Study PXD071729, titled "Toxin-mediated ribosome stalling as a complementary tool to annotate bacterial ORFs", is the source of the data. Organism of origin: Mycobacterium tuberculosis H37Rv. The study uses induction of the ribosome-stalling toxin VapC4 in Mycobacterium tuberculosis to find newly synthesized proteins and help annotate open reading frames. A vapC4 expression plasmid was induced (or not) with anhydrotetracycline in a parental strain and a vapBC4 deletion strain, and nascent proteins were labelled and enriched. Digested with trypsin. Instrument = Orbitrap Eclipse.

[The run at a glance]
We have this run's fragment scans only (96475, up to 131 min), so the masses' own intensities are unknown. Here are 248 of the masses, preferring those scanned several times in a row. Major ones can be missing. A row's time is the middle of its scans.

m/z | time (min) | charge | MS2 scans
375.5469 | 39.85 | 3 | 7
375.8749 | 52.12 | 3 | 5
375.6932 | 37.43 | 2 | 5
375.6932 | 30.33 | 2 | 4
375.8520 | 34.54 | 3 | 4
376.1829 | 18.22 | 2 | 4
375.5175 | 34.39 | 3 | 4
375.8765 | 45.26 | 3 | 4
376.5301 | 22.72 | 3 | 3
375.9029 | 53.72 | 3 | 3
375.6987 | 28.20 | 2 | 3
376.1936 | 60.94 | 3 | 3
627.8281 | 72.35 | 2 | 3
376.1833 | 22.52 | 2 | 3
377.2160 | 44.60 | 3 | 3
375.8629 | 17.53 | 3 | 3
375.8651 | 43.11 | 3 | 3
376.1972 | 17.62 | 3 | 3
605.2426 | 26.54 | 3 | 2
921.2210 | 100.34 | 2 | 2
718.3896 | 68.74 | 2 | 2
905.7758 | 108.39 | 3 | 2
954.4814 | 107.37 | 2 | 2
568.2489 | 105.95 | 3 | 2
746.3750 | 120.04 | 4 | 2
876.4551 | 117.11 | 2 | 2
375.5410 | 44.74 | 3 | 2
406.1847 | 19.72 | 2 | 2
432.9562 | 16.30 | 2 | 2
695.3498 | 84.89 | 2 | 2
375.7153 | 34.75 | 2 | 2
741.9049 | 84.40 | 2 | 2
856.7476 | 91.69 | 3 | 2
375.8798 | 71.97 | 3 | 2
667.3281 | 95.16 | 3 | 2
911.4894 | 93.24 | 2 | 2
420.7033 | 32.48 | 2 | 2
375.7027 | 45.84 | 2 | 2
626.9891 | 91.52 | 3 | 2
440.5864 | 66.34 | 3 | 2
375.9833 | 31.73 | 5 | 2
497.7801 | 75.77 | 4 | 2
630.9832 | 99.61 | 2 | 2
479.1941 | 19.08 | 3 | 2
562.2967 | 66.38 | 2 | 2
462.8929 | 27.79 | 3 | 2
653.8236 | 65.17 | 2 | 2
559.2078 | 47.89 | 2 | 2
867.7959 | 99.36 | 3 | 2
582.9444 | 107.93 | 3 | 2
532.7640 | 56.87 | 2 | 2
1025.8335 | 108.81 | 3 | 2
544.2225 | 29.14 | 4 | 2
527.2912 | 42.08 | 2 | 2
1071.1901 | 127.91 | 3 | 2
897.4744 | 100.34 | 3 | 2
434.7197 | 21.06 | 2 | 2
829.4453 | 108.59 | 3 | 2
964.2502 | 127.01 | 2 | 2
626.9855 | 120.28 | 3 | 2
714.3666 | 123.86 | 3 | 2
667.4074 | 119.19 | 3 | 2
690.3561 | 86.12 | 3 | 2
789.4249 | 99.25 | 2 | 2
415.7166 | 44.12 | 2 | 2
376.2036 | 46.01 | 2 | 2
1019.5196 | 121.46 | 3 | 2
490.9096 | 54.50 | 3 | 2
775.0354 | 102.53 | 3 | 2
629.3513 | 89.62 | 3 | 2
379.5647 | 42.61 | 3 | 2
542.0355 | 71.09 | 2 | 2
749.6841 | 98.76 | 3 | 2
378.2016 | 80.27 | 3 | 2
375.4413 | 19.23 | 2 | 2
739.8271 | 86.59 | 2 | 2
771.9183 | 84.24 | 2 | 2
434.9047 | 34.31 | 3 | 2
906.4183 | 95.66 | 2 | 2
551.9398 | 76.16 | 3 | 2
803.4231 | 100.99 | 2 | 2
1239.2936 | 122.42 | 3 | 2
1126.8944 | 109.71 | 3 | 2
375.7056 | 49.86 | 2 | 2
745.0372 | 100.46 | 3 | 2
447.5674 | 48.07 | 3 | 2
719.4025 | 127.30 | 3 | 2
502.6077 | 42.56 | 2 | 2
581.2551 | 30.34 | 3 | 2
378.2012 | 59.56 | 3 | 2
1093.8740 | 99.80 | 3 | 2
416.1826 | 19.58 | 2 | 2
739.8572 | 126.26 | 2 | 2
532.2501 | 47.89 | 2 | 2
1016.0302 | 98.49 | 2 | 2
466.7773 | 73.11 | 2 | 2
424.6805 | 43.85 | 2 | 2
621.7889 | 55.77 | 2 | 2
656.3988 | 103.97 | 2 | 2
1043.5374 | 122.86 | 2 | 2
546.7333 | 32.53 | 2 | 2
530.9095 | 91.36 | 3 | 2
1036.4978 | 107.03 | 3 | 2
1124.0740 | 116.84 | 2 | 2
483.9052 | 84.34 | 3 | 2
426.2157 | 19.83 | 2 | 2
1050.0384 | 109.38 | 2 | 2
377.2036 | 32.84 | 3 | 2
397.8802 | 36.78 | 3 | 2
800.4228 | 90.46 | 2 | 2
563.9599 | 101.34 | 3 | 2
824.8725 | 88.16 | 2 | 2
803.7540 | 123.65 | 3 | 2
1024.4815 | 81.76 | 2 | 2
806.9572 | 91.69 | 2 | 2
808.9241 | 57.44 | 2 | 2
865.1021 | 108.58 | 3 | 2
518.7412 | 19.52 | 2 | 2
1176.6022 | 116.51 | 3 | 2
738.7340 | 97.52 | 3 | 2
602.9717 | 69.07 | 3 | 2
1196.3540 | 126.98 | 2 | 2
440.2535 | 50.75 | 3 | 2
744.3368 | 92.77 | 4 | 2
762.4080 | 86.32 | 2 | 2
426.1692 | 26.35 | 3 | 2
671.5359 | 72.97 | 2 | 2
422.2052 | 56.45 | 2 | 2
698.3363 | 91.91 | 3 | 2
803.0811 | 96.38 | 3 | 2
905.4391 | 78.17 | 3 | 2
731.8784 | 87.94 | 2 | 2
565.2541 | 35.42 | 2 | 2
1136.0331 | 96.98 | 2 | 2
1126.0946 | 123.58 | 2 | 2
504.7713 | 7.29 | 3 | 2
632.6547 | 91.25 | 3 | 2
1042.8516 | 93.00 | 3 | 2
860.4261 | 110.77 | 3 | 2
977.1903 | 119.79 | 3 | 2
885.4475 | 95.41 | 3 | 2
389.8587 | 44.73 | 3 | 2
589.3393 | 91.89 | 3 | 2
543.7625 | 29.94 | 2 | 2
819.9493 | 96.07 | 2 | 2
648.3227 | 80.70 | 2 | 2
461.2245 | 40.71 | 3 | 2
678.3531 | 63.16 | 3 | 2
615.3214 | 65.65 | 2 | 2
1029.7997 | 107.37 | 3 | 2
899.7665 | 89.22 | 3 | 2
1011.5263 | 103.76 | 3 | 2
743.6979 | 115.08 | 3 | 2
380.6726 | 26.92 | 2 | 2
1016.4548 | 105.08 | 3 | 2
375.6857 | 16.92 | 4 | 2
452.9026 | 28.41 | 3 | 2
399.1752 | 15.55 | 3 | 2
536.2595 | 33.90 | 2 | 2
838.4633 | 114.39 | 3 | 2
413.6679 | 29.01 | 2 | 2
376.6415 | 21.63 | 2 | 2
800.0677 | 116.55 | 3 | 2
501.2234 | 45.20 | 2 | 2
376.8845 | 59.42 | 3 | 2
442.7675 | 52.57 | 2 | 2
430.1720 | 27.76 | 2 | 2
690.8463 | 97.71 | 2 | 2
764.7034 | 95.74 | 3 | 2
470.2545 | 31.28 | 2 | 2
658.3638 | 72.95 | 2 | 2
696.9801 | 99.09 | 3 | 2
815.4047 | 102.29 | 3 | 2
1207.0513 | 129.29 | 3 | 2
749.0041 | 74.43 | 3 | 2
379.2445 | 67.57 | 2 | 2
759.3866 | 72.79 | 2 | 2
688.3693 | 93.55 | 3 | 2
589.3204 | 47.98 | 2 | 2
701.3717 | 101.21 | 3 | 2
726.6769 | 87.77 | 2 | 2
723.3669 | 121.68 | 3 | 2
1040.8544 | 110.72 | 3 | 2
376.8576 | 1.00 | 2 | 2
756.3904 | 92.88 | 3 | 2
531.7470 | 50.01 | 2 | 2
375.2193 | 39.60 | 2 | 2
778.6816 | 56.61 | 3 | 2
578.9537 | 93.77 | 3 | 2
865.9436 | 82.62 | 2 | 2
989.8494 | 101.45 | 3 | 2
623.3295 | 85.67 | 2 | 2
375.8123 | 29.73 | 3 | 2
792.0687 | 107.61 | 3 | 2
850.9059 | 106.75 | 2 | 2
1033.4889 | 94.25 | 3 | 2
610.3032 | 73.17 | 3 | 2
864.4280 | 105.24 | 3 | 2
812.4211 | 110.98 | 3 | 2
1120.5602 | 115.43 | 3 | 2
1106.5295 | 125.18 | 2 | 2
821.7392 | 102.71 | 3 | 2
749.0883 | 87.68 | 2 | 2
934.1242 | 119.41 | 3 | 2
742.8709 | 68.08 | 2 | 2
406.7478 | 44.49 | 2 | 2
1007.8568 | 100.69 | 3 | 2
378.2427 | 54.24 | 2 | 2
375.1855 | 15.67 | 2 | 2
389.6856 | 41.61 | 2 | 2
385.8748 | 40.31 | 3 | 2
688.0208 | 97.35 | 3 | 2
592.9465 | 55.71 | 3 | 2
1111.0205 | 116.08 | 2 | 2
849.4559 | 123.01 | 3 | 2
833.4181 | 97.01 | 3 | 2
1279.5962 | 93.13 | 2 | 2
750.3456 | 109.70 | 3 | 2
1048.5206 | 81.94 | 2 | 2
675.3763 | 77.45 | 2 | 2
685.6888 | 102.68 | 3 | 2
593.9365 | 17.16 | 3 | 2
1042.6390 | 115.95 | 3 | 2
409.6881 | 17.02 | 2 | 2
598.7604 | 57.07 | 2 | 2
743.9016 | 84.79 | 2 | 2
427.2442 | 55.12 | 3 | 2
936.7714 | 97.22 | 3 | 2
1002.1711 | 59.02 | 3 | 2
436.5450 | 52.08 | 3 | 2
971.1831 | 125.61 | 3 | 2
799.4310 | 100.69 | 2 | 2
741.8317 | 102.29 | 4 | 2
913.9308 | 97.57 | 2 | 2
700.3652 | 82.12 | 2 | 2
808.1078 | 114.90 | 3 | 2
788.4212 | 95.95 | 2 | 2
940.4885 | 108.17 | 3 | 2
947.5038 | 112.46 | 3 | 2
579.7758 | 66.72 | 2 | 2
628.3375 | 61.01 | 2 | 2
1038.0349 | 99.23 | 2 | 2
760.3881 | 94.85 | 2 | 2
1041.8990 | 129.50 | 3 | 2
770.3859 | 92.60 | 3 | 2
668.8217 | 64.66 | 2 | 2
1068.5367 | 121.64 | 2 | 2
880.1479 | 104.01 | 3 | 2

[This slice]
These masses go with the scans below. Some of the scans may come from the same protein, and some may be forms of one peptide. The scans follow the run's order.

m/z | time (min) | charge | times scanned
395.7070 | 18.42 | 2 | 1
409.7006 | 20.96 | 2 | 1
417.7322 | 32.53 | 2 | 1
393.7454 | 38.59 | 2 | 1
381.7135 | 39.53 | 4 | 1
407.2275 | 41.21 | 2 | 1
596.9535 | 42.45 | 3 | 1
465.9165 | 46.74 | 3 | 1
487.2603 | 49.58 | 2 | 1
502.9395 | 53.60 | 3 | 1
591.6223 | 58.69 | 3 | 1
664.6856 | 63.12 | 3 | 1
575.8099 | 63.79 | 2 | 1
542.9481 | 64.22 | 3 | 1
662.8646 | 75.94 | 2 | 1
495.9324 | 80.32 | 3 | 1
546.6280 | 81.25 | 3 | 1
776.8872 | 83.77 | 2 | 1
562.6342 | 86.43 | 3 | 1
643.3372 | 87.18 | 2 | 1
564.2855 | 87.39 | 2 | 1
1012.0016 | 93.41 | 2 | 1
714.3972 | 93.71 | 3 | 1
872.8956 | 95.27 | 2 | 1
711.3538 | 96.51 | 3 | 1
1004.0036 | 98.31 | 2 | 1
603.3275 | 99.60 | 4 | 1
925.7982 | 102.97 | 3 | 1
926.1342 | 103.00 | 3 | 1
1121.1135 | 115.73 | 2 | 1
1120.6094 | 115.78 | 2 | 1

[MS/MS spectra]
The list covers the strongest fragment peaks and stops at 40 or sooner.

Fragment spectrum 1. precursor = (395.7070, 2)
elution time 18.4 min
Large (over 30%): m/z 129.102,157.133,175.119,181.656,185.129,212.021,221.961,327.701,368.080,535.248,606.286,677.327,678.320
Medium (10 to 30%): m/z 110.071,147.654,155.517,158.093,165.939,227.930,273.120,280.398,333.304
Candidates:
- LAAASSDR | 0.98
Protein: Transcription-repair-coupling factor (mfd, P9WMQ5)
Ions assigned: 157.133 -> a(2); 158.093 -> y(1)-NH3; 175.119 -> y(1); 185.129 -> b(2); 273.120 -> y(2)-NH3; 535.248 -> y(5); 606.286 -> y(6); 677.327 -> y(7)

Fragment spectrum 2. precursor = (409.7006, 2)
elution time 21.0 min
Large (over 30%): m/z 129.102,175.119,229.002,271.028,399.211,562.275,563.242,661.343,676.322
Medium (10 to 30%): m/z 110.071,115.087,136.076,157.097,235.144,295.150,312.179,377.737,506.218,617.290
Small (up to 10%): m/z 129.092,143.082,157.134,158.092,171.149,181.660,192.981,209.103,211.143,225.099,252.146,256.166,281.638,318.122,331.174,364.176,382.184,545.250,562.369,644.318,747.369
Candidates:
- AALGGNC[Carbamidomethyl]R | 0.99
Protein: Long-chain-fatty-acid--CoA ligase FadD15 (fadD15, O53521)
Ions assigned: 115.087 -> a(2); 143.082 -> b(2); 158.092 -> y(1)-NH3; 175.119 -> y(1); 256.166 -> b(3); 318.122 -> y(2)-NH3; 506.218 -> y(4); 563.242 -> y(5); 676.322 -> y(6); 747.369 -> y(7)

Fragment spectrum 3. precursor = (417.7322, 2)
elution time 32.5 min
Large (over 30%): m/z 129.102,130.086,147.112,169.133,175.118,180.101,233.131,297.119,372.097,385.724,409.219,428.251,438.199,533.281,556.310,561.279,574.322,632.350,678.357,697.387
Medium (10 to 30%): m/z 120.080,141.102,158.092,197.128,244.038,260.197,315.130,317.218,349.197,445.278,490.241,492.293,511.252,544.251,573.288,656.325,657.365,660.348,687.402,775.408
Candidates:
- RGEFAVR | 0.99
Protein: Transcription-repair-coupling factor (mfd, P9WMQ5)
Ions assigned: 120.080 -> immonium F; 158.092 -> y(1)-NH3; 175.118 -> y(1); 409.219 -> parent-NH3++; 490.241 -> b(4); 492.293 -> y(4); 533.281 -> a(5); 544.251 -> b(5)-NH3; 561.279 -> b(5); 632.350 -> a(6); 660.348 -> b(6); 678.357 -> y(6)
Likely co-fragmented peptide: M[Oxidation]IEQGLK (2+, m/z 417.72): 147.112 -> y(1); 260.197 -> y(2); 317.218 -> y(3); 445.278 -> y(4); 574.322 -> y(5); 687.402 -> y(6)

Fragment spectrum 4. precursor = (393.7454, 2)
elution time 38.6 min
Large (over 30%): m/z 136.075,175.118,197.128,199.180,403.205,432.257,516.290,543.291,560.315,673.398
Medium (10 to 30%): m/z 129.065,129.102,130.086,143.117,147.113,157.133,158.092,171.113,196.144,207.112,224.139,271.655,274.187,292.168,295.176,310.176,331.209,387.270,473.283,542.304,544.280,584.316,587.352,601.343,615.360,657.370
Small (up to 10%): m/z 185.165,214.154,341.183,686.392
Candidates:
- LLQTGVR | 0.99
Protein: Transcription-repair-coupling factor (mfd, P9WMQ5)
Ions assigned: 158.092 -> y(1)-NH3; 175.118 -> y(1); 199.180 -> a(2); 271.655 -> y(5)-H2O++; 274.187 -> y(2); 331.209 -> y(3); 432.257 -> y(4); 542.304 -> y(5)-H2O; 543.291 -> y(5)-NH3; 560.315 -> y(5); 673.398 -> y(6)
Likely co-fragmented peptide: VAVLGGNR (2+, m/z 393.24): 171.113 -> b(2); 403.205 -> y(4); 516.290 -> y(5); 615.360 -> y(6); 686.392 -> y(7)

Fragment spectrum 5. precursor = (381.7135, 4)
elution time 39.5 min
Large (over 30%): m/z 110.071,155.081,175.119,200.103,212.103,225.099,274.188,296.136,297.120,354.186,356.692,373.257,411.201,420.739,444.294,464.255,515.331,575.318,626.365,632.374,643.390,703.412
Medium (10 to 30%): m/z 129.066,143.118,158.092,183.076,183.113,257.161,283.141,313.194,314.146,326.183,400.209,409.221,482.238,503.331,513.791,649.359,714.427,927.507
Candidates:
- QANLAVSHAESIRK | 0.99
Protein: Long-chain-fatty-acid--CoA ligase FadD15 (fadD15, O53521)
Ions assigned: 110.071 -> immonium H; 183.076 -> b(2)-NH3; 200.103 -> b(2); 296.136 -> b(3)-H2O; 297.120 -> b(3)-NH3; 314.146 -> b(3); 409.221 -> b(4)-H2O; 420.739 -> y(7)++; 464.255 -> y(8)++; 503.331 -> y(4); 513.791 -> y(9)++; 632.374 -> y(5); 703.412 -> y(6); 927.507 -> y(8)
Likely co-fragmented peptide: GAAGTAAQAAVVR (3+, m/z 381.55): 129.066 -> b(2); 175.119 -> y(1); 274.188 -> y(2); 373.257 -> y(3); 444.294 -> y(4); 515.331 -> y(5); 643.390 -> y(6); 714.427 -> y(7)

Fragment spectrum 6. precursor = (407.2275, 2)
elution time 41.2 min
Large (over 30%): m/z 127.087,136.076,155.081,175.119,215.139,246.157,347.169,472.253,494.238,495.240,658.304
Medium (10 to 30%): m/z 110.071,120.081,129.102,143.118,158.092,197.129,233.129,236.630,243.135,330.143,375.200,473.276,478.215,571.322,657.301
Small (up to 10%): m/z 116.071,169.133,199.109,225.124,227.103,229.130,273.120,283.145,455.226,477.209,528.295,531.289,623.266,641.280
Candidates:
- ELVPEAR | 0.99
Protein: Transcription-repair-coupling factor (mfd, P9WMQ5)
Ions assigned: 158.092 -> y(1)-NH3; 175.119 -> y(1); 215.139 -> a(2); 225.124 -> b(2)-H2O; 229.130 -> y(2)-NH3; 236.630 -> y(4)++; 243.135 -> b(2); 246.157 -> y(2); 375.200 -> y(3); 455.226 -> y(4)-NH3; 472.253 -> y(4); 571.322 -> y(5)

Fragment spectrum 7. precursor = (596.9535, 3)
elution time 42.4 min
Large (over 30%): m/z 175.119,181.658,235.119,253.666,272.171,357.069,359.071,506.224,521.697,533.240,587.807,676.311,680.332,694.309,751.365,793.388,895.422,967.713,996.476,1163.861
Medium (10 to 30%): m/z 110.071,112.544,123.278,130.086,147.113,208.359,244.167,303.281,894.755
Candidates:
- HPAAESTVTGSASDM[Oxidation]LAK | 0.90
Protein: Transcription-repair-coupling factor (mfd, P9WMQ5)
Ions assigned: 110.071 -> immonium H; 130.086 -> y(1)-NH3; 147.113 -> y(1); 235.119 -> b(2); 676.311 -> b(7)-H2O; 680.332 -> y(6); 694.309 -> b(7); 751.365 -> y(7); 793.388 -> b(8); 895.422 -> y(9); 996.476 -> y(10)

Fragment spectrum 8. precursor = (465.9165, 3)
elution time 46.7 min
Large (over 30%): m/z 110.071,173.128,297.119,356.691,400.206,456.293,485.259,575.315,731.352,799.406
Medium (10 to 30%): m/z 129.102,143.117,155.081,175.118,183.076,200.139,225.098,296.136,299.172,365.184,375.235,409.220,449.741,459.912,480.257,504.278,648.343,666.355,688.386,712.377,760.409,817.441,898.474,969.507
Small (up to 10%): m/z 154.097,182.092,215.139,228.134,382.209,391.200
Relative to scan 5, the neutral mass is about 128.10 Da lighter. Moved by the same mass, divided by the ion's charge: scan 5's y(4) to 375.235 (y(3) here), y(5) to 504.278 (y(4) here), y(6) to 575.315 (y(5) here), y(7)++ to 356.691 (y(6)++ here), y(8) to 799.406 (y(7) here).
Candidates:
- QANLAVSHAESIR | 0.99
Protein: Long-chain-fatty-acid--CoA ligase FadD15 (fadD15, O53521)
Ions assigned: 110.071 -> immonium H; 175.118 -> y(1); 182.092 -> b(2)-H2O; 183.076 -> b(2)-NH3; 200.139 -> int. NL-CO; 225.098 -> int. SH; 228.134 -> int. NL; 296.136 -> b(3)-H2O; 297.119 -> b(3)-NH3; 299.172 -> int. ANL; 356.691 -> y(6)++; 375.235 -> y(3); 391.200 -> y(7)-H2O++; 400.206 -> y(7)++; 409.220 -> b(4)-H2O; 449.741 -> y(8)++; 459.912 -> parent-H2O+++; 480.257 -> b(5)-H2O; 485.259 -> y(9)++; 504.278 -> y(4); 575.315 -> y(5); 666.355 -> b(7)-H2O; 712.377 -> y(6); 799.406 -> y(7); 898.474 -> y(8); 969.507 -> y(9)

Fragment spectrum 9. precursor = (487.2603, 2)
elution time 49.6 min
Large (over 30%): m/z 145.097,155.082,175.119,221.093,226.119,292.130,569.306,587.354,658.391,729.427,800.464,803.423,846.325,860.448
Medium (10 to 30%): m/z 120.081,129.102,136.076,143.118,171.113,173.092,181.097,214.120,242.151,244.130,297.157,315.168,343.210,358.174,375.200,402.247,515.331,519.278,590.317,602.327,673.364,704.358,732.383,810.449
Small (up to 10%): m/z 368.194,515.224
Candidates:
- YGALPEPAR | 0.99
Protein: Transcription-repair-coupling factor (mfd, P9WMQ5)
Ions assigned: 136.076 -> immonium Y; 175.119 -> y(1); 221.093 -> b(2); 242.151 -> int. GAL; 292.130 -> b(3); 343.210 -> y(3); 569.306 -> y(5); 810.449 -> y(8)
Likely co-fragmented peptide: ATAAAVLAER (2+, m/z 486.78): 173.092 -> b(2); 244.130 -> b(3); 315.168 -> b(4); 375.200 -> y(3); 587.354 -> y(5); 658.391 -> y(6); 729.427 -> y(7); 800.464 -> y(8)

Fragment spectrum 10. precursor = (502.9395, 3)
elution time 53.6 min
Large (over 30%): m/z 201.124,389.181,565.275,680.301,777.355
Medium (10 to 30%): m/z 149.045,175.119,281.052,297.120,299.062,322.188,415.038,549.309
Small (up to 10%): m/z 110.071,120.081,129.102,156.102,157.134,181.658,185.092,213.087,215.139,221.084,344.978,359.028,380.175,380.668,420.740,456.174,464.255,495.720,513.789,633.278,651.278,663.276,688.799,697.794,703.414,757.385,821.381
Compared with scan 5, the neutral mass is about 17.03 Da lighter. Shared peaks include that scan's y(6), y(7)++, y(8)++ and y(9)++. Moved by the same mass: that scan's b(3) to 297.120.
Candidates:
- [Gln->pyro-Glu]-QANLAVSHAESIRK | 0.90
Protein: Long-chain-fatty-acid--CoA ligase FadD15 (fadD15, O53521)
Ions assigned: 110.071 -> immonium H; 129.102 -> y(1)-H2O; 297.120 -> b(3); 420.740 -> y(7)++; 464.255 -> y(8)++; 513.789 -> y(9)++; 549.309 -> y(10)++; 703.414 -> y(6)

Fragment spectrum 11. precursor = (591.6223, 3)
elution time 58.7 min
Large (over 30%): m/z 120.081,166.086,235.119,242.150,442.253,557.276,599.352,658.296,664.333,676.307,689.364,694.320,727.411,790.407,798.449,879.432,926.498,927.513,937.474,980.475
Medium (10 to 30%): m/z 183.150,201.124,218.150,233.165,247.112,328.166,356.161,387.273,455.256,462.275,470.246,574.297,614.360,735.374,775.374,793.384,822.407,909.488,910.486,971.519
Compared with scan 7, this peptide measures about 15.99 Da lighter. The peaks in common include that scan's b(2), b(7) and b(8). Moved by the same mass: that scan's y(6) to 664.333, y(7) to 735.374, y(9) to 879.432, y(10) to 980.475.
Candidates:
- HPAAESTVTGSASDMLAK | 0.99
Protein: Transcription-repair-coupling factor (mfd, P9WMQ5)
Ions assigned: 201.124 -> y(2)-NH3; 218.150 -> y(2); 235.119 -> b(2); 462.275 -> y(4); 664.333 -> y(6); 676.307 -> b(7)-H2O; 694.320 -> b(7); 735.374 -> y(7); 775.374 -> b(8)-H2O; 793.384 -> b(8); 822.407 -> y(8); 879.432 -> y(9); 980.475 -> y(10)
Likely co-fragmented peptide: AALQAQPDLVR (2+, m/z 591.34): 387.273 -> y(3); 599.352 -> y(5); 727.411 -> y(6); 798.449 -> y(7)

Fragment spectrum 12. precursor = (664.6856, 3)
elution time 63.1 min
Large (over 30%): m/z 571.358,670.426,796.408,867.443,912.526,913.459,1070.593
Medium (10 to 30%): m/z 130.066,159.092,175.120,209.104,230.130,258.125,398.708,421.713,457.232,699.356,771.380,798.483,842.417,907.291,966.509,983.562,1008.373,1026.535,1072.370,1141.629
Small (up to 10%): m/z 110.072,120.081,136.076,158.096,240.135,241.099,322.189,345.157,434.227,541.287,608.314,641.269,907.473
Candidates:
- AHIATGGYAALVAPGTGTAHR | 0.99
Protein: Transcription-repair-coupling factor (mfd, P9WMQ5)
Ions assigned: 110.072 -> immonium H; 136.076 -> immonium Y; 175.120 -> y(1); 209.104 -> b(2); 322.189 -> b(3); 398.708 -> y(8)++; 421.713 -> b(9)++; 434.227 -> y(9)++; 457.232 -> b(10)++; 541.287 -> y(5); 608.314 -> b(7); 699.356 -> y(7); 771.380 -> b(8); 796.408 -> y(8); 842.417 -> b(9); 867.443 -> y(9); 913.459 -> b(10); 966.509 -> y(10); 1026.535 -> b(11)

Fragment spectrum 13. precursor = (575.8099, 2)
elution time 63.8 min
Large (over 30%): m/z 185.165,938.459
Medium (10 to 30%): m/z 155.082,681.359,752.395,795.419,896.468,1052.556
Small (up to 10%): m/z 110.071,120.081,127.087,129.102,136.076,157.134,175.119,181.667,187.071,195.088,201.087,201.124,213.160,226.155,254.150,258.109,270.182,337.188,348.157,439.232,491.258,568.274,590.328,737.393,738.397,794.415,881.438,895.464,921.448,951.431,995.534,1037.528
Candidates:
- LVGEALETYR | 0.99
Protein: Transcription-repair-coupling factor (mfd, P9WMQ5)
Ions assigned: 136.076 -> immonium Y; 175.119 -> y(1); 185.165 -> a(2); 187.071 -> int. GE; 201.087 -> int. EA; 213.160 -> b(2); 258.109 -> int. GEA; 270.182 -> b(3); 439.232 -> y(3); 568.274 -> y(4); 681.359 -> y(5); 752.395 -> y(6); 795.419 -> b(8)-H2O; 881.438 -> y(7); 938.459 -> y(8); 1037.528 -> y(9)

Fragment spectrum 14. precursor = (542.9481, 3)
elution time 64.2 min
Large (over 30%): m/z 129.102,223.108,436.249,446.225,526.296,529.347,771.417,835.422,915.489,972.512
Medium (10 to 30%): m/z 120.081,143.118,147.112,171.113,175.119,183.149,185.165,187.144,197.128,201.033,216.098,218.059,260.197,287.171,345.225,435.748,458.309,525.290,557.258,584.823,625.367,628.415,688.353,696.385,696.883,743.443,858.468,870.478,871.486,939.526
Candidates:
- GC[Carbamidomethyl]QLTQSNLVHEIK | 0.99
Protein: Long-chain-fatty-acid--CoA ligase FadD15 (fadD15, O53521)
Ions assigned: 129.102 -> y(1)-H2O; 147.112 -> y(1); 218.059 -> b(2); 260.197 -> y(2); 525.290 -> y(9)-H2O++; 526.296 -> y(4); 584.823 -> y(10)++; 625.367 -> y(5); 696.385 -> y(12)-H2O++; 696.883 -> y(12)-NH3++; 939.526 -> y(8)
Likely co-fragmented peptide: LGGDDVALAVR (2+, m/z 543.30): 171.113 -> b(2); 175.119 -> y(1); 345.225 -> y(3); 458.309 -> y(4); 529.347 -> y(5); 557.258 -> b(6); 628.415 -> y(6); 743.443 -> y(7); 858.468 -> y(8); 915.489 -> y(9); 972.512 -> y(10)

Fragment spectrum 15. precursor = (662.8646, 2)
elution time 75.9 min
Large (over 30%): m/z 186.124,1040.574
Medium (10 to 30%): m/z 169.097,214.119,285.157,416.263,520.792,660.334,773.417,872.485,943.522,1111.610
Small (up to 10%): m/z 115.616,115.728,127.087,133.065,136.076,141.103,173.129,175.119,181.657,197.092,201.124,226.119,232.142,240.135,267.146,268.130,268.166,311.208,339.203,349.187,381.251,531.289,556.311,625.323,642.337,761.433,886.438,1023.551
Candidates:
- NVAPAVLEDQLR | 0.99
Protein: Long-chain-fatty-acid--CoA ligase FadD15 (fadD15, O53521)
Ions assigned: 141.103 -> int. AP-CO; 169.097 -> int. AP; 175.119 -> y(1); 186.124 -> a(2); 197.092 -> b(2)-NH3; 214.119 -> b(2); 240.135 -> int. APA; 267.146 -> b(3)-H2O; 268.130 -> b(3)-NH3; 268.166 -> int. VAP; 285.157 -> b(3); 339.203 -> int. VAPA; 381.251 -> int. PAVL; 416.263 -> y(3); 520.792 -> y(9)++; 531.289 -> y(4); 556.311 -> y(10)++; 625.323 -> int. PAVLED; 660.334 -> y(5); 773.417 -> y(6); 872.485 -> y(7); 943.522 -> y(8); 1023.551 -> y(9)-NH3; 1040.574 -> y(9); 1111.610 -> y(10)

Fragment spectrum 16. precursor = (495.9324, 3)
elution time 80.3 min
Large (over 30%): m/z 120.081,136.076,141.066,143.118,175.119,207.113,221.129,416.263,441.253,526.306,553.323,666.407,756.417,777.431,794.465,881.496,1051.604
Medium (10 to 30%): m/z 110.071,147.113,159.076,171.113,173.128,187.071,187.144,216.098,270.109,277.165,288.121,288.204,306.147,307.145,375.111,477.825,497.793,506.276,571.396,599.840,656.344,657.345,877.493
Candidates:
- ADTFGLSQLHQLR | 0.99
Protein: Transcription-repair-coupling factor (mfd, P9WMQ5)
Ions assigned: 110.071 -> immonium H; 120.081 -> immonium F; 143.118 -> int. GL-CO; 159.076 -> a(2); 171.113 -> int. GL; 175.119 -> y(1); 187.071 -> b(2); 216.098 -> int. SQ; 270.109 -> b(3)-H2O; 277.165 -> y(4)++; 288.121 -> b(3); 288.204 -> y(2); 306.147 -> int. TFG; 416.263 -> y(3); 441.253 -> y(7)++; 497.793 -> y(8)++; 526.306 -> y(9)++; 553.323 -> y(4); 599.840 -> y(10)++; 656.344 -> b(12)++; 666.407 -> y(5); 794.465 -> y(6); 881.496 -> y(7); 1051.604 -> y(9)

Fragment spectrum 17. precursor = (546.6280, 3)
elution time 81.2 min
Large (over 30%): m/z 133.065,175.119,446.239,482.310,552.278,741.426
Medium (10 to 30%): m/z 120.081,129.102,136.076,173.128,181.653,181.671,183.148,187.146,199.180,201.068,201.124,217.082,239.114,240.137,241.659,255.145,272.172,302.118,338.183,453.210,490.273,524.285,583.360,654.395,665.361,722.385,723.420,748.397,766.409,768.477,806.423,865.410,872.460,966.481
Candidates:
- THVDVLTMSATPIPR | 0.99
Protein: Transcription-repair-coupling factor (mfd, P9WMQ5)
Ions assigned: 175.119 -> y(1); 239.114 -> b(2); 241.659 -> y(4)++; 255.145 -> y(2)-NH3; 272.172 -> y(2); 338.183 -> b(3); 453.210 -> b(4); 482.310 -> y(4); 524.285 -> a(5); 552.278 -> b(5); 583.360 -> y(5); 654.395 -> y(6); 665.361 -> b(6); 723.420 -> y(7)-H2O; 741.426 -> y(7); 748.397 -> b(7)-H2O; 766.409 -> b(7); 872.460 -> y(8); 966.481 -> b(9)-H2O

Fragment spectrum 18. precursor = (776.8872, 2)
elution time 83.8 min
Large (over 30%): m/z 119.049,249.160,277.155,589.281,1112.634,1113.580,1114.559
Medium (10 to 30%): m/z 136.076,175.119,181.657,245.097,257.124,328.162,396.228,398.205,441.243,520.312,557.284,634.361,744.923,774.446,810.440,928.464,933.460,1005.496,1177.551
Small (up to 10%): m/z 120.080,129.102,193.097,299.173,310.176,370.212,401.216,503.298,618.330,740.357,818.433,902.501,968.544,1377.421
Candidates:
- LYVPM[Oxidation]DSLDQLSR | 0.99
Protein: Transcription-repair-coupling factor (mfd, P9WMQ5)
Ions assigned: 136.076 -> immonium Y; 175.119 -> y(1); 249.160 -> a(2); 277.155 -> b(2); 401.216 -> y(7)-NH3++; 503.298 -> y(4); 557.284 -> y(10)-CH4SO++; 589.281 -> y(10)++; 618.330 -> y(5); 818.433 -> y(7); 933.460 -> y(8); 1177.551 -> y(10)
Likely co-fragmented peptide: AALNAPIQGSAADIIK (2+, m/z 776.94): 370.212 -> b(4); 441.243 -> b(5); 902.501 -> y(9); 1112.634 -> y(11)

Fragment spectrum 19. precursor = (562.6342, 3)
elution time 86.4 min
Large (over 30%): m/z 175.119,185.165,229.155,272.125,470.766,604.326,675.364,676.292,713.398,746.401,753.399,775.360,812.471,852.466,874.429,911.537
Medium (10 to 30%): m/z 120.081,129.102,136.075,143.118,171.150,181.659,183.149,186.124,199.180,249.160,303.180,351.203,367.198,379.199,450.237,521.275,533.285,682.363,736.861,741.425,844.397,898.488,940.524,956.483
Candidates:
- WKDLGLVVVDEEQR | 0.90
Protein: Transcription-repair-coupling factor (mfd, P9WMQ5)
Ions assigned: 175.119 -> y(1); 303.180 -> y(2); 676.292 -> y(5); 713.398 -> b(6); 775.360 -> y(6); 812.471 -> b(7); 874.429 -> y(7); 911.537 -> b(8)
Likely co-fragmented peptide: DGVVAAMLYGK (2+, m/z 562.29): 272.125 -> b(3); 367.198 -> y(3); 682.363 -> y(6); 753.399 -> y(7); 852.466 -> y(8)

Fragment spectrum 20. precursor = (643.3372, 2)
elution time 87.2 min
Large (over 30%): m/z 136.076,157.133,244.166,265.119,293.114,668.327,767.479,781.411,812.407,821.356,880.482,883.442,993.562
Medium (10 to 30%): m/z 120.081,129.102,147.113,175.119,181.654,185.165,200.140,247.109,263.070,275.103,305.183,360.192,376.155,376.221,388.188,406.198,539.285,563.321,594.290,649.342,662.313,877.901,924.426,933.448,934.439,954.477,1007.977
Candidates:
- EYLVLEYASAK | 0.99
Protein: Transcription-repair-coupling factor (mfd, P9WMQ5)
Ions assigned: 129.102 -> y(1)-H2O; 136.076 -> immonium Y; 147.113 -> y(1); 200.140 -> y(2)-H2O; 265.119 -> a(2); 275.103 -> b(2)-H2O; 293.114 -> b(2); 305.183 -> y(3); 376.221 -> y(4); 388.188 -> b(3)-H2O; 406.198 -> b(3); 539.285 -> y(5); 668.327 -> y(6); 781.411 -> y(7); 880.482 -> y(8); 993.562 -> y(9)

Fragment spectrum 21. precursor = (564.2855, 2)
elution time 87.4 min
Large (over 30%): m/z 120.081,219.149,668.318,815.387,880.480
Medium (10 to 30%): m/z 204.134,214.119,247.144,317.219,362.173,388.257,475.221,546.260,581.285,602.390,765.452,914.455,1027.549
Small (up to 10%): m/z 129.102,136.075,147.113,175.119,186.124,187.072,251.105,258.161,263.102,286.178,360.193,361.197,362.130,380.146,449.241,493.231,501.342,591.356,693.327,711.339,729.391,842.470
Candidates:
- GGVVFSGYWR | 0.99
Protein: Long-chain-fatty-acid--CoA ligase FadD15 (fadD15, O53521)
Ions assigned: 120.081 -> immonium F; 136.075 -> immonium Y; 175.119 -> y(1); 186.124 -> a(3); 214.119 -> b(3); 361.197 -> y(2); 581.285 -> y(4); 668.318 -> y(5); 815.387 -> y(6); 914.455 -> y(7)
Likely co-fragmented peptide: VFDYTLAIGK (2+, m/z 563.81): 147.113 -> y(1); 204.134 -> y(2); 247.144 -> b(2); 317.219 -> y(3); 362.173 -> b(3); 388.257 -> y(4); 501.342 -> y(5); 602.390 -> y(6); 765.452 -> y(7); 880.480 -> y(8); 1027.549 -> y(9)

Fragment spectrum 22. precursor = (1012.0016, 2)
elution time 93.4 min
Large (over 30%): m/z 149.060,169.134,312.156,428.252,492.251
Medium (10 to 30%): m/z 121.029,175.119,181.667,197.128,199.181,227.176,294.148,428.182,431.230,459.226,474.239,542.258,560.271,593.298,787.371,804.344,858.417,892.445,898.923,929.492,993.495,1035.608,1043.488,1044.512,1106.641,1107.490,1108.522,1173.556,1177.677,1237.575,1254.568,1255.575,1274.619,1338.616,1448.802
Candidates:
- ILPVDFTEDTGELTPTM[Oxidation]K | 0.99
Protein: Long-chain-fatty-acid--CoA ligase FadD15 (fadD15, O53521)
Ions assigned: 199.181 -> a(2); 227.176 -> b(2); 294.148 -> y(2); 312.156 -> int. PVD; 428.252 -> y(4)-CH4SO; 459.226 -> int. PVDF; 474.239 -> y(4)-H2O; 492.251 -> y(4); 560.271 -> int. PVDFT; 593.298 -> y(5); 892.445 -> y(8); 898.923 -> y(16)++; 929.492 -> y(9)-CH4SO; 993.495 -> y(9); 1108.522 -> y(10); 1237.575 -> y(11); 1274.619 -> y(12)-CH4SO; 1338.616 -> y(12)

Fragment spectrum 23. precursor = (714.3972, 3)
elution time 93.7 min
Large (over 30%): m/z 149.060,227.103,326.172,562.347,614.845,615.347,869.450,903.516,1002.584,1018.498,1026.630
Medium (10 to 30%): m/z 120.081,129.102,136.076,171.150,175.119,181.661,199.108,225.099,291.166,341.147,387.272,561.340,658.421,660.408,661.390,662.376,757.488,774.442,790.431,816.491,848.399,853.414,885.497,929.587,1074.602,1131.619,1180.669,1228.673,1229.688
Candidates:
- LAHPDDAQLGPPLGVVVTSVR | 0.90
Protein: Transcription-repair-coupling factor (mfd, P9WMQ5)
Ions assigned: 175.119 -> y(1); 561.340 -> y(5); 562.347 -> y(11)++; 660.408 -> y(6); 816.491 -> y(8); 848.399 -> b(8); 929.587 -> y(9); 1018.498 -> b(10); 1026.630 -> y(10)
Likely co-fragmented peptide: VVPEVLETVGLSGK (2+, m/z 713.91): 291.166 -> y(3); 661.390 -> y(7); 790.431 -> y(8); 903.516 -> y(9); 1002.584 -> y(10)

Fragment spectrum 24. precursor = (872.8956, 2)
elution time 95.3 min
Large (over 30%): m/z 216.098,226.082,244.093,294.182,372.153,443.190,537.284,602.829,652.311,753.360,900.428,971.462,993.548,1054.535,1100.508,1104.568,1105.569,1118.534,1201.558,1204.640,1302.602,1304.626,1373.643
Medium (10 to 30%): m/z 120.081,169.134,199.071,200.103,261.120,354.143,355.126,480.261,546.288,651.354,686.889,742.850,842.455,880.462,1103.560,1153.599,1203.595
Candidates:
- NEQATTEAFTDGWFK | 0.99
Protein: Long-chain-fatty-acid--CoA ligase FadD15 (fadD15, O53521)
Ions assigned: 120.081 -> immonium F; 200.103 -> int. QA; 216.098 -> a(2); 226.082 -> b(2)-H2O; 244.093 -> b(2); 294.182 -> y(2); 354.143 -> b(3)-H2O; 355.126 -> b(3)-NH3; 372.153 -> b(3); 443.190 -> b(4); 480.261 -> y(3); 537.284 -> y(4); 652.311 -> y(5); 753.360 -> y(6); 900.428 -> y(7); 971.462 -> y(8); 1100.508 -> y(9); 1201.558 -> y(10); 1302.602 -> y(11); 1373.643 -> y(12)

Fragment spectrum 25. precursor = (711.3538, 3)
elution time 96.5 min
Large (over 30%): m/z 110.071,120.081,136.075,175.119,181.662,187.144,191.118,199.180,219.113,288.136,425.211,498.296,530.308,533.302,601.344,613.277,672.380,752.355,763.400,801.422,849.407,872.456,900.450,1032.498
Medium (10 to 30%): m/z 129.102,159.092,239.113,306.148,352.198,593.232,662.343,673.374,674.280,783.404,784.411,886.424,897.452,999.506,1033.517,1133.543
Candidates:
- LIDGVWTDVTC[Carbamidomethyl]AEAANQIR | 0.99
Protein: Long-chain-fatty-acid--CoA ligase FadD15 (fadD15, O53521)
Ions assigned: 159.092 -> immonium W; 175.119 -> y(1); 199.180 -> a(2); 288.136 -> int. WT; 498.296 -> b(5); 530.308 -> y(4); 601.344 -> y(5); 672.380 -> y(6); 783.404 -> y(7)-H2O; 801.422 -> y(7); 872.456 -> y(8); 900.450 -> b(8); 999.506 -> b(9); 1032.498 -> y(9); 1133.543 -> y(10)

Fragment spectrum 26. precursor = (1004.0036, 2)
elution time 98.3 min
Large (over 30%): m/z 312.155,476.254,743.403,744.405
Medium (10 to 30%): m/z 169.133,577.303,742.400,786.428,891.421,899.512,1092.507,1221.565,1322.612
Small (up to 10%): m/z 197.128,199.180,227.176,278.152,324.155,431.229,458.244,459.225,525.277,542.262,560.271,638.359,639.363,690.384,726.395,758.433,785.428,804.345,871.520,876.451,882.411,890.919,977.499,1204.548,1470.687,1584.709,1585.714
Relative to scan 22, this peptide measures about 16.00 Da lighter. Recurring here: that scan's b(2). Moved by the same mass: that scan's y(2) to 278.152, y(4) to 476.254, y(5) to 577.303, y(8) to 876.451, y(9) to 977.499.
Candidates:
- ILPVDFTEDTGELTPTMK | 0.99
Protein: Long-chain-fatty-acid--CoA ligase FadD15 (fadD15, O53521)
Ions assigned: 199.180 -> a(2); 227.176 -> b(2); 278.152 -> y(2); 312.155 -> int. PVD; 458.244 -> y(4)-H2O; 459.225 -> y(4)-NH3; 476.254 -> y(4); 560.271 -> y(5)-NH3; 577.303 -> y(5); 690.384 -> y(6); 876.451 -> y(8); 882.411 -> y(16)-NH3++; 890.919 -> y(16)++; 891.421 -> y(16)++ isotope; 977.499 -> y(9); 1204.548 -> y(11)-NH3; 1221.565 -> y(11); 1322.612 -> y(12); 1584.709 -> y(14); 1585.714 -> y(14) isotope

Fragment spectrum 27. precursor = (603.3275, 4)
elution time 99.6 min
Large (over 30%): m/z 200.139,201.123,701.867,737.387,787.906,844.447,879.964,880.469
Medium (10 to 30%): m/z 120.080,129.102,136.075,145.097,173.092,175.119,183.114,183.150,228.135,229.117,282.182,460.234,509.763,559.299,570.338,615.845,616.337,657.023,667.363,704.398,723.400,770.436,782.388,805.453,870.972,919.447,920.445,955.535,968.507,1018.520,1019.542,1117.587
Candidates:
- NIVDPLALTAGDLVVHDQHGIGR | 0.99
Protein: Transcription-repair-coupling factor (mfd, P9WMQ5)
Ions assigned: 145.097 -> int. TA-CO; 173.092 -> int. TA; 175.119 -> y(1); 200.139 -> a(2); 201.123 -> int. DL-CO; 228.135 -> b(2); 229.117 -> int. DL; 282.182 -> int. PLA; 460.234 -> y(8)++; 509.763 -> y(9)++; 559.299 -> y(10)++; 615.845 -> y(11)++; 657.023 -> y(19)+++; 667.363 -> y(6); 701.867 -> y(13)++; 723.400 -> b(7); 737.387 -> y(14)++; 782.388 -> y(7); 787.906 -> y(15)++; 844.447 -> y(16)++; 870.972 -> y(17)-H2O++; 879.964 -> y(17)++; 880.469 -> y(17)++ isotope; 919.447 -> y(8); 920.445 -> y(8) isotope; 1018.520 -> y(9); 1117.587 -> y(10)

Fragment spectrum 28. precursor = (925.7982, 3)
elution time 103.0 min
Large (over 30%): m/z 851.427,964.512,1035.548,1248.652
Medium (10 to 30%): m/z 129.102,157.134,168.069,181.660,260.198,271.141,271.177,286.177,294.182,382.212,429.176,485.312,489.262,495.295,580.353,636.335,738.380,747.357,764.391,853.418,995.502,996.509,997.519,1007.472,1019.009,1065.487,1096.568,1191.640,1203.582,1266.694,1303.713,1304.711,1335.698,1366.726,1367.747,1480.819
Candidates:
- GAGLTIYEGYGLSGTSGGVAISQFNDLK | 0.90
Protein: Long-chain-fatty-acid--CoA ligase FadD15 (fadD15, O53521)
Ions assigned: 129.102 -> y(1)-H2O; 260.198 -> y(2); 382.212 -> b(5)-H2O; 489.262 -> y(4); 495.295 -> b(6)-H2O; 636.335 -> y(5); 738.380 -> y(15)-H2O++; 747.357 -> y(6)-NH3; 764.391 -> y(6); 851.427 -> y(7); 964.512 -> y(8); 1007.472 -> b(10)-H2O; 1035.548 -> y(9); 1191.640 -> y(11); 1248.652 -> y(12); 1335.698 -> y(13)

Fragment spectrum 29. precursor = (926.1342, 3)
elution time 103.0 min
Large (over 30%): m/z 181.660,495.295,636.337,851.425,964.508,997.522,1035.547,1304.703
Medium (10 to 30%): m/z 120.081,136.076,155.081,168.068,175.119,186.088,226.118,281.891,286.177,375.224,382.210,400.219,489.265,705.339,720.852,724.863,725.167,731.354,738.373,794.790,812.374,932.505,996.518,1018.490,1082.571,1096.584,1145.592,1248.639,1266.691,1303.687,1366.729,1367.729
Candidates:
- GAGLTIYEGYGLSGTSGGVAISQFNDLK picked at isotope +1 | 0.90
Protein: Long-chain-fatty-acid--CoA ligase FadD15 (fadD15, O53521)
Ions assigned: 120.081 -> immonium F; 136.076 -> immonium Y; 186.088 -> b(3); 375.224 -> y(3); 382.210 -> b(5)-H2O; 400.219 -> b(5); 489.265 -> y(4); 495.295 -> b(6)-H2O; 636.337 -> y(5); 738.373 -> y(15)-H2O++; 851.425 -> y(7); 964.508 -> y(8); 1035.547 -> y(9)

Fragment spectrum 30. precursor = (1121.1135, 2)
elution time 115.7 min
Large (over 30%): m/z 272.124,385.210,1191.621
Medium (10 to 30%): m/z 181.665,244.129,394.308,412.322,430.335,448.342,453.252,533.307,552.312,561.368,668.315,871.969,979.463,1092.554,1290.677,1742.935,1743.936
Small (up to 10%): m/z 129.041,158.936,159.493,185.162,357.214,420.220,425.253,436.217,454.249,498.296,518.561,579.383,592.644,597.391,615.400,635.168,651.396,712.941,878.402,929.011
Candidates:
- DGVIIPGANLVVITETDLTGSR picked at isotope +1 | 0.90
Protein: Transcription-repair-coupling factor (mfd, P9WMQ5)
Ions assigned: 244.129 -> a(3); 272.124 -> b(3); 357.214 -> a(4); 385.210 -> b(4); 420.220 -> y(4); 498.296 -> b(5); 533.307 -> y(5); 552.312 -> int. PGANLV; 871.969 -> y(17)++; 979.463 -> y(9); 1092.554 -> y(10); 1191.621 -> y(11); 1290.677 -> y(12); 1742.935 -> y(17); 1743.936 -> y(17) isotope

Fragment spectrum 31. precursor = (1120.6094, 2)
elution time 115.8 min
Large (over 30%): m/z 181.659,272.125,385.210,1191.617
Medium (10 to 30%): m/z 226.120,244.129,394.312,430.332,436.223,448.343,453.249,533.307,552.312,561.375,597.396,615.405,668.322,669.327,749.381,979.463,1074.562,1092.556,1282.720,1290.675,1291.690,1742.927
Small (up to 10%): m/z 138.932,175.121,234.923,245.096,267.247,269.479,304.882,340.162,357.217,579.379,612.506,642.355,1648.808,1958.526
Candidates:
- DGVIIPGANLVVITETDLTGSR | 0.90
Protein: Transcription-repair-coupling factor (mfd, P9WMQ5)
Ions assigned: 175.121 -> y(1); 226.120 -> int. PGA; 244.129 -> a(3); 272.125 -> b(3); 340.162 -> int. PGAN; 357.217 -> a(4); 385.210 -> b(4); 453.249 -> int. PGANL; 533.307 -> y(5); 552.312 -> int. PGANLV; 749.381 -> y(7); 979.463 -> y(9); 1074.562 -> y(10)-H2O; 1092.556 -> y(10); 1191.617 -> y(11); 1290.675 -> y(12); 1742.927 -> y(17)

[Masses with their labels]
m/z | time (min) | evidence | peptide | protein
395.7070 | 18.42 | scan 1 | LAAASSDR | mfd
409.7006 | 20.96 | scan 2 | AALGGNC[Carbamidomethyl]R | fadD15
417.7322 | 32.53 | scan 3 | RGEFAVR | mfd
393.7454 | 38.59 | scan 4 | LLQTGVR | mfd
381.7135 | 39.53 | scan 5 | QANLAVSHAESIRK | fadD15
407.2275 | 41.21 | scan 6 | ELVPEAR | mfd
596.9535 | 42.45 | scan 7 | HPAAESTVTGSASDM[Oxidation]LAK | mfd
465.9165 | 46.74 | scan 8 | QANLAVSHAESIR | fadD15
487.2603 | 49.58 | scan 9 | YGALPEPAR | mfd
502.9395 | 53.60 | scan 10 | [Gln->pyro-Glu]-QANLAVSHAESIRK | fadD15
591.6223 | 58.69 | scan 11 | HPAAESTVTGSASDMLAK | mfd
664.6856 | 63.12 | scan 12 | AHIATGGYAALVAPGTGTAHR | mfd
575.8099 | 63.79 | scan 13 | LVGEALETYR | mfd
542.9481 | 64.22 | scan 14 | GC[Carbamidomethyl]QLTQSNLVHEIK | fadD15
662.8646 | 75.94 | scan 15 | NVAPAVLEDQLR | fadD15
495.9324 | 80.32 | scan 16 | ADTFGLSQLHQLR | mfd
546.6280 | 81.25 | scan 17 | THVDVLTMSATPIPR | mfd
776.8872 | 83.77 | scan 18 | LYVPM[Oxidation]DSLDQLSR | mfd
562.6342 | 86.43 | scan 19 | WKDLGLVVVDEEQR | mfd
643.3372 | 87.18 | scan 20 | EYLVLEYASAK | mfd
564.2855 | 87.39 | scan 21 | GGVVFSGYWR | fadD15
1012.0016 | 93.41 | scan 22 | ILPVDFTEDTGELTPTM[Oxidation]K | fadD15
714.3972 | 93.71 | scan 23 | LAHPDDAQLGPPLGVVVTSVR | mfd
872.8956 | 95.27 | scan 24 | NEQATTEAFTDGWFK | fadD15
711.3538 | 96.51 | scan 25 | LIDGVWTDVTC[Carbamidomethyl]AEAANQIR | fadD15
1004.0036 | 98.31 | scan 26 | ILPVDFTEDTGELTPTMK | fadD15
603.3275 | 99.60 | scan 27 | NIVDPLALTAGDLVVHDQHGIGR | mfd
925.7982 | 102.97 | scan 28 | GAGLTIYEGYGLSGTSGGVAISQFNDLK | fadD15
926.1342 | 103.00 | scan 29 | GAGLTIYEGYGLSGTSGGVAISQFNDLK picked at isotope +1 | fadD15
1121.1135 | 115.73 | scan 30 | DGVIIPGANLVVITETDLTGSR picked at isotope +1 | mfd
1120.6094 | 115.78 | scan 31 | DGVIIPGANLVVITETDLTGSR | mfd

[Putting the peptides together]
- Scans 1, 3, 4, 6, 7, 9, 11, 12, 13, 16, 17, 18, 19, 20, 23, 27, 30 and 31: 16 peptides of Transcription-repair-coupling factor (mfd, P9WMQ5). These scans cover residues 118-138, 185-191, 262-279, 420-440, 475-496, 511-533, 548-558, 569-581, 761-781, 795-809, 879-885, 936-948, 1026-1035, 1084-1091 and 1104-1112 of its 1234 residues.
- Scans 2, 5, 8, 10, 14, 15, 21, 22, 24, 25, 26, 28 and 29: 10 peptides of Long-chain-fatty-acid--CoA ligase FadD15 (fadD15, O53521). These scans cover residues 38-56, 198-211, 340-347, 366-393, 418-442, 472-483, 546-559 and 562-579 of its 600 residues.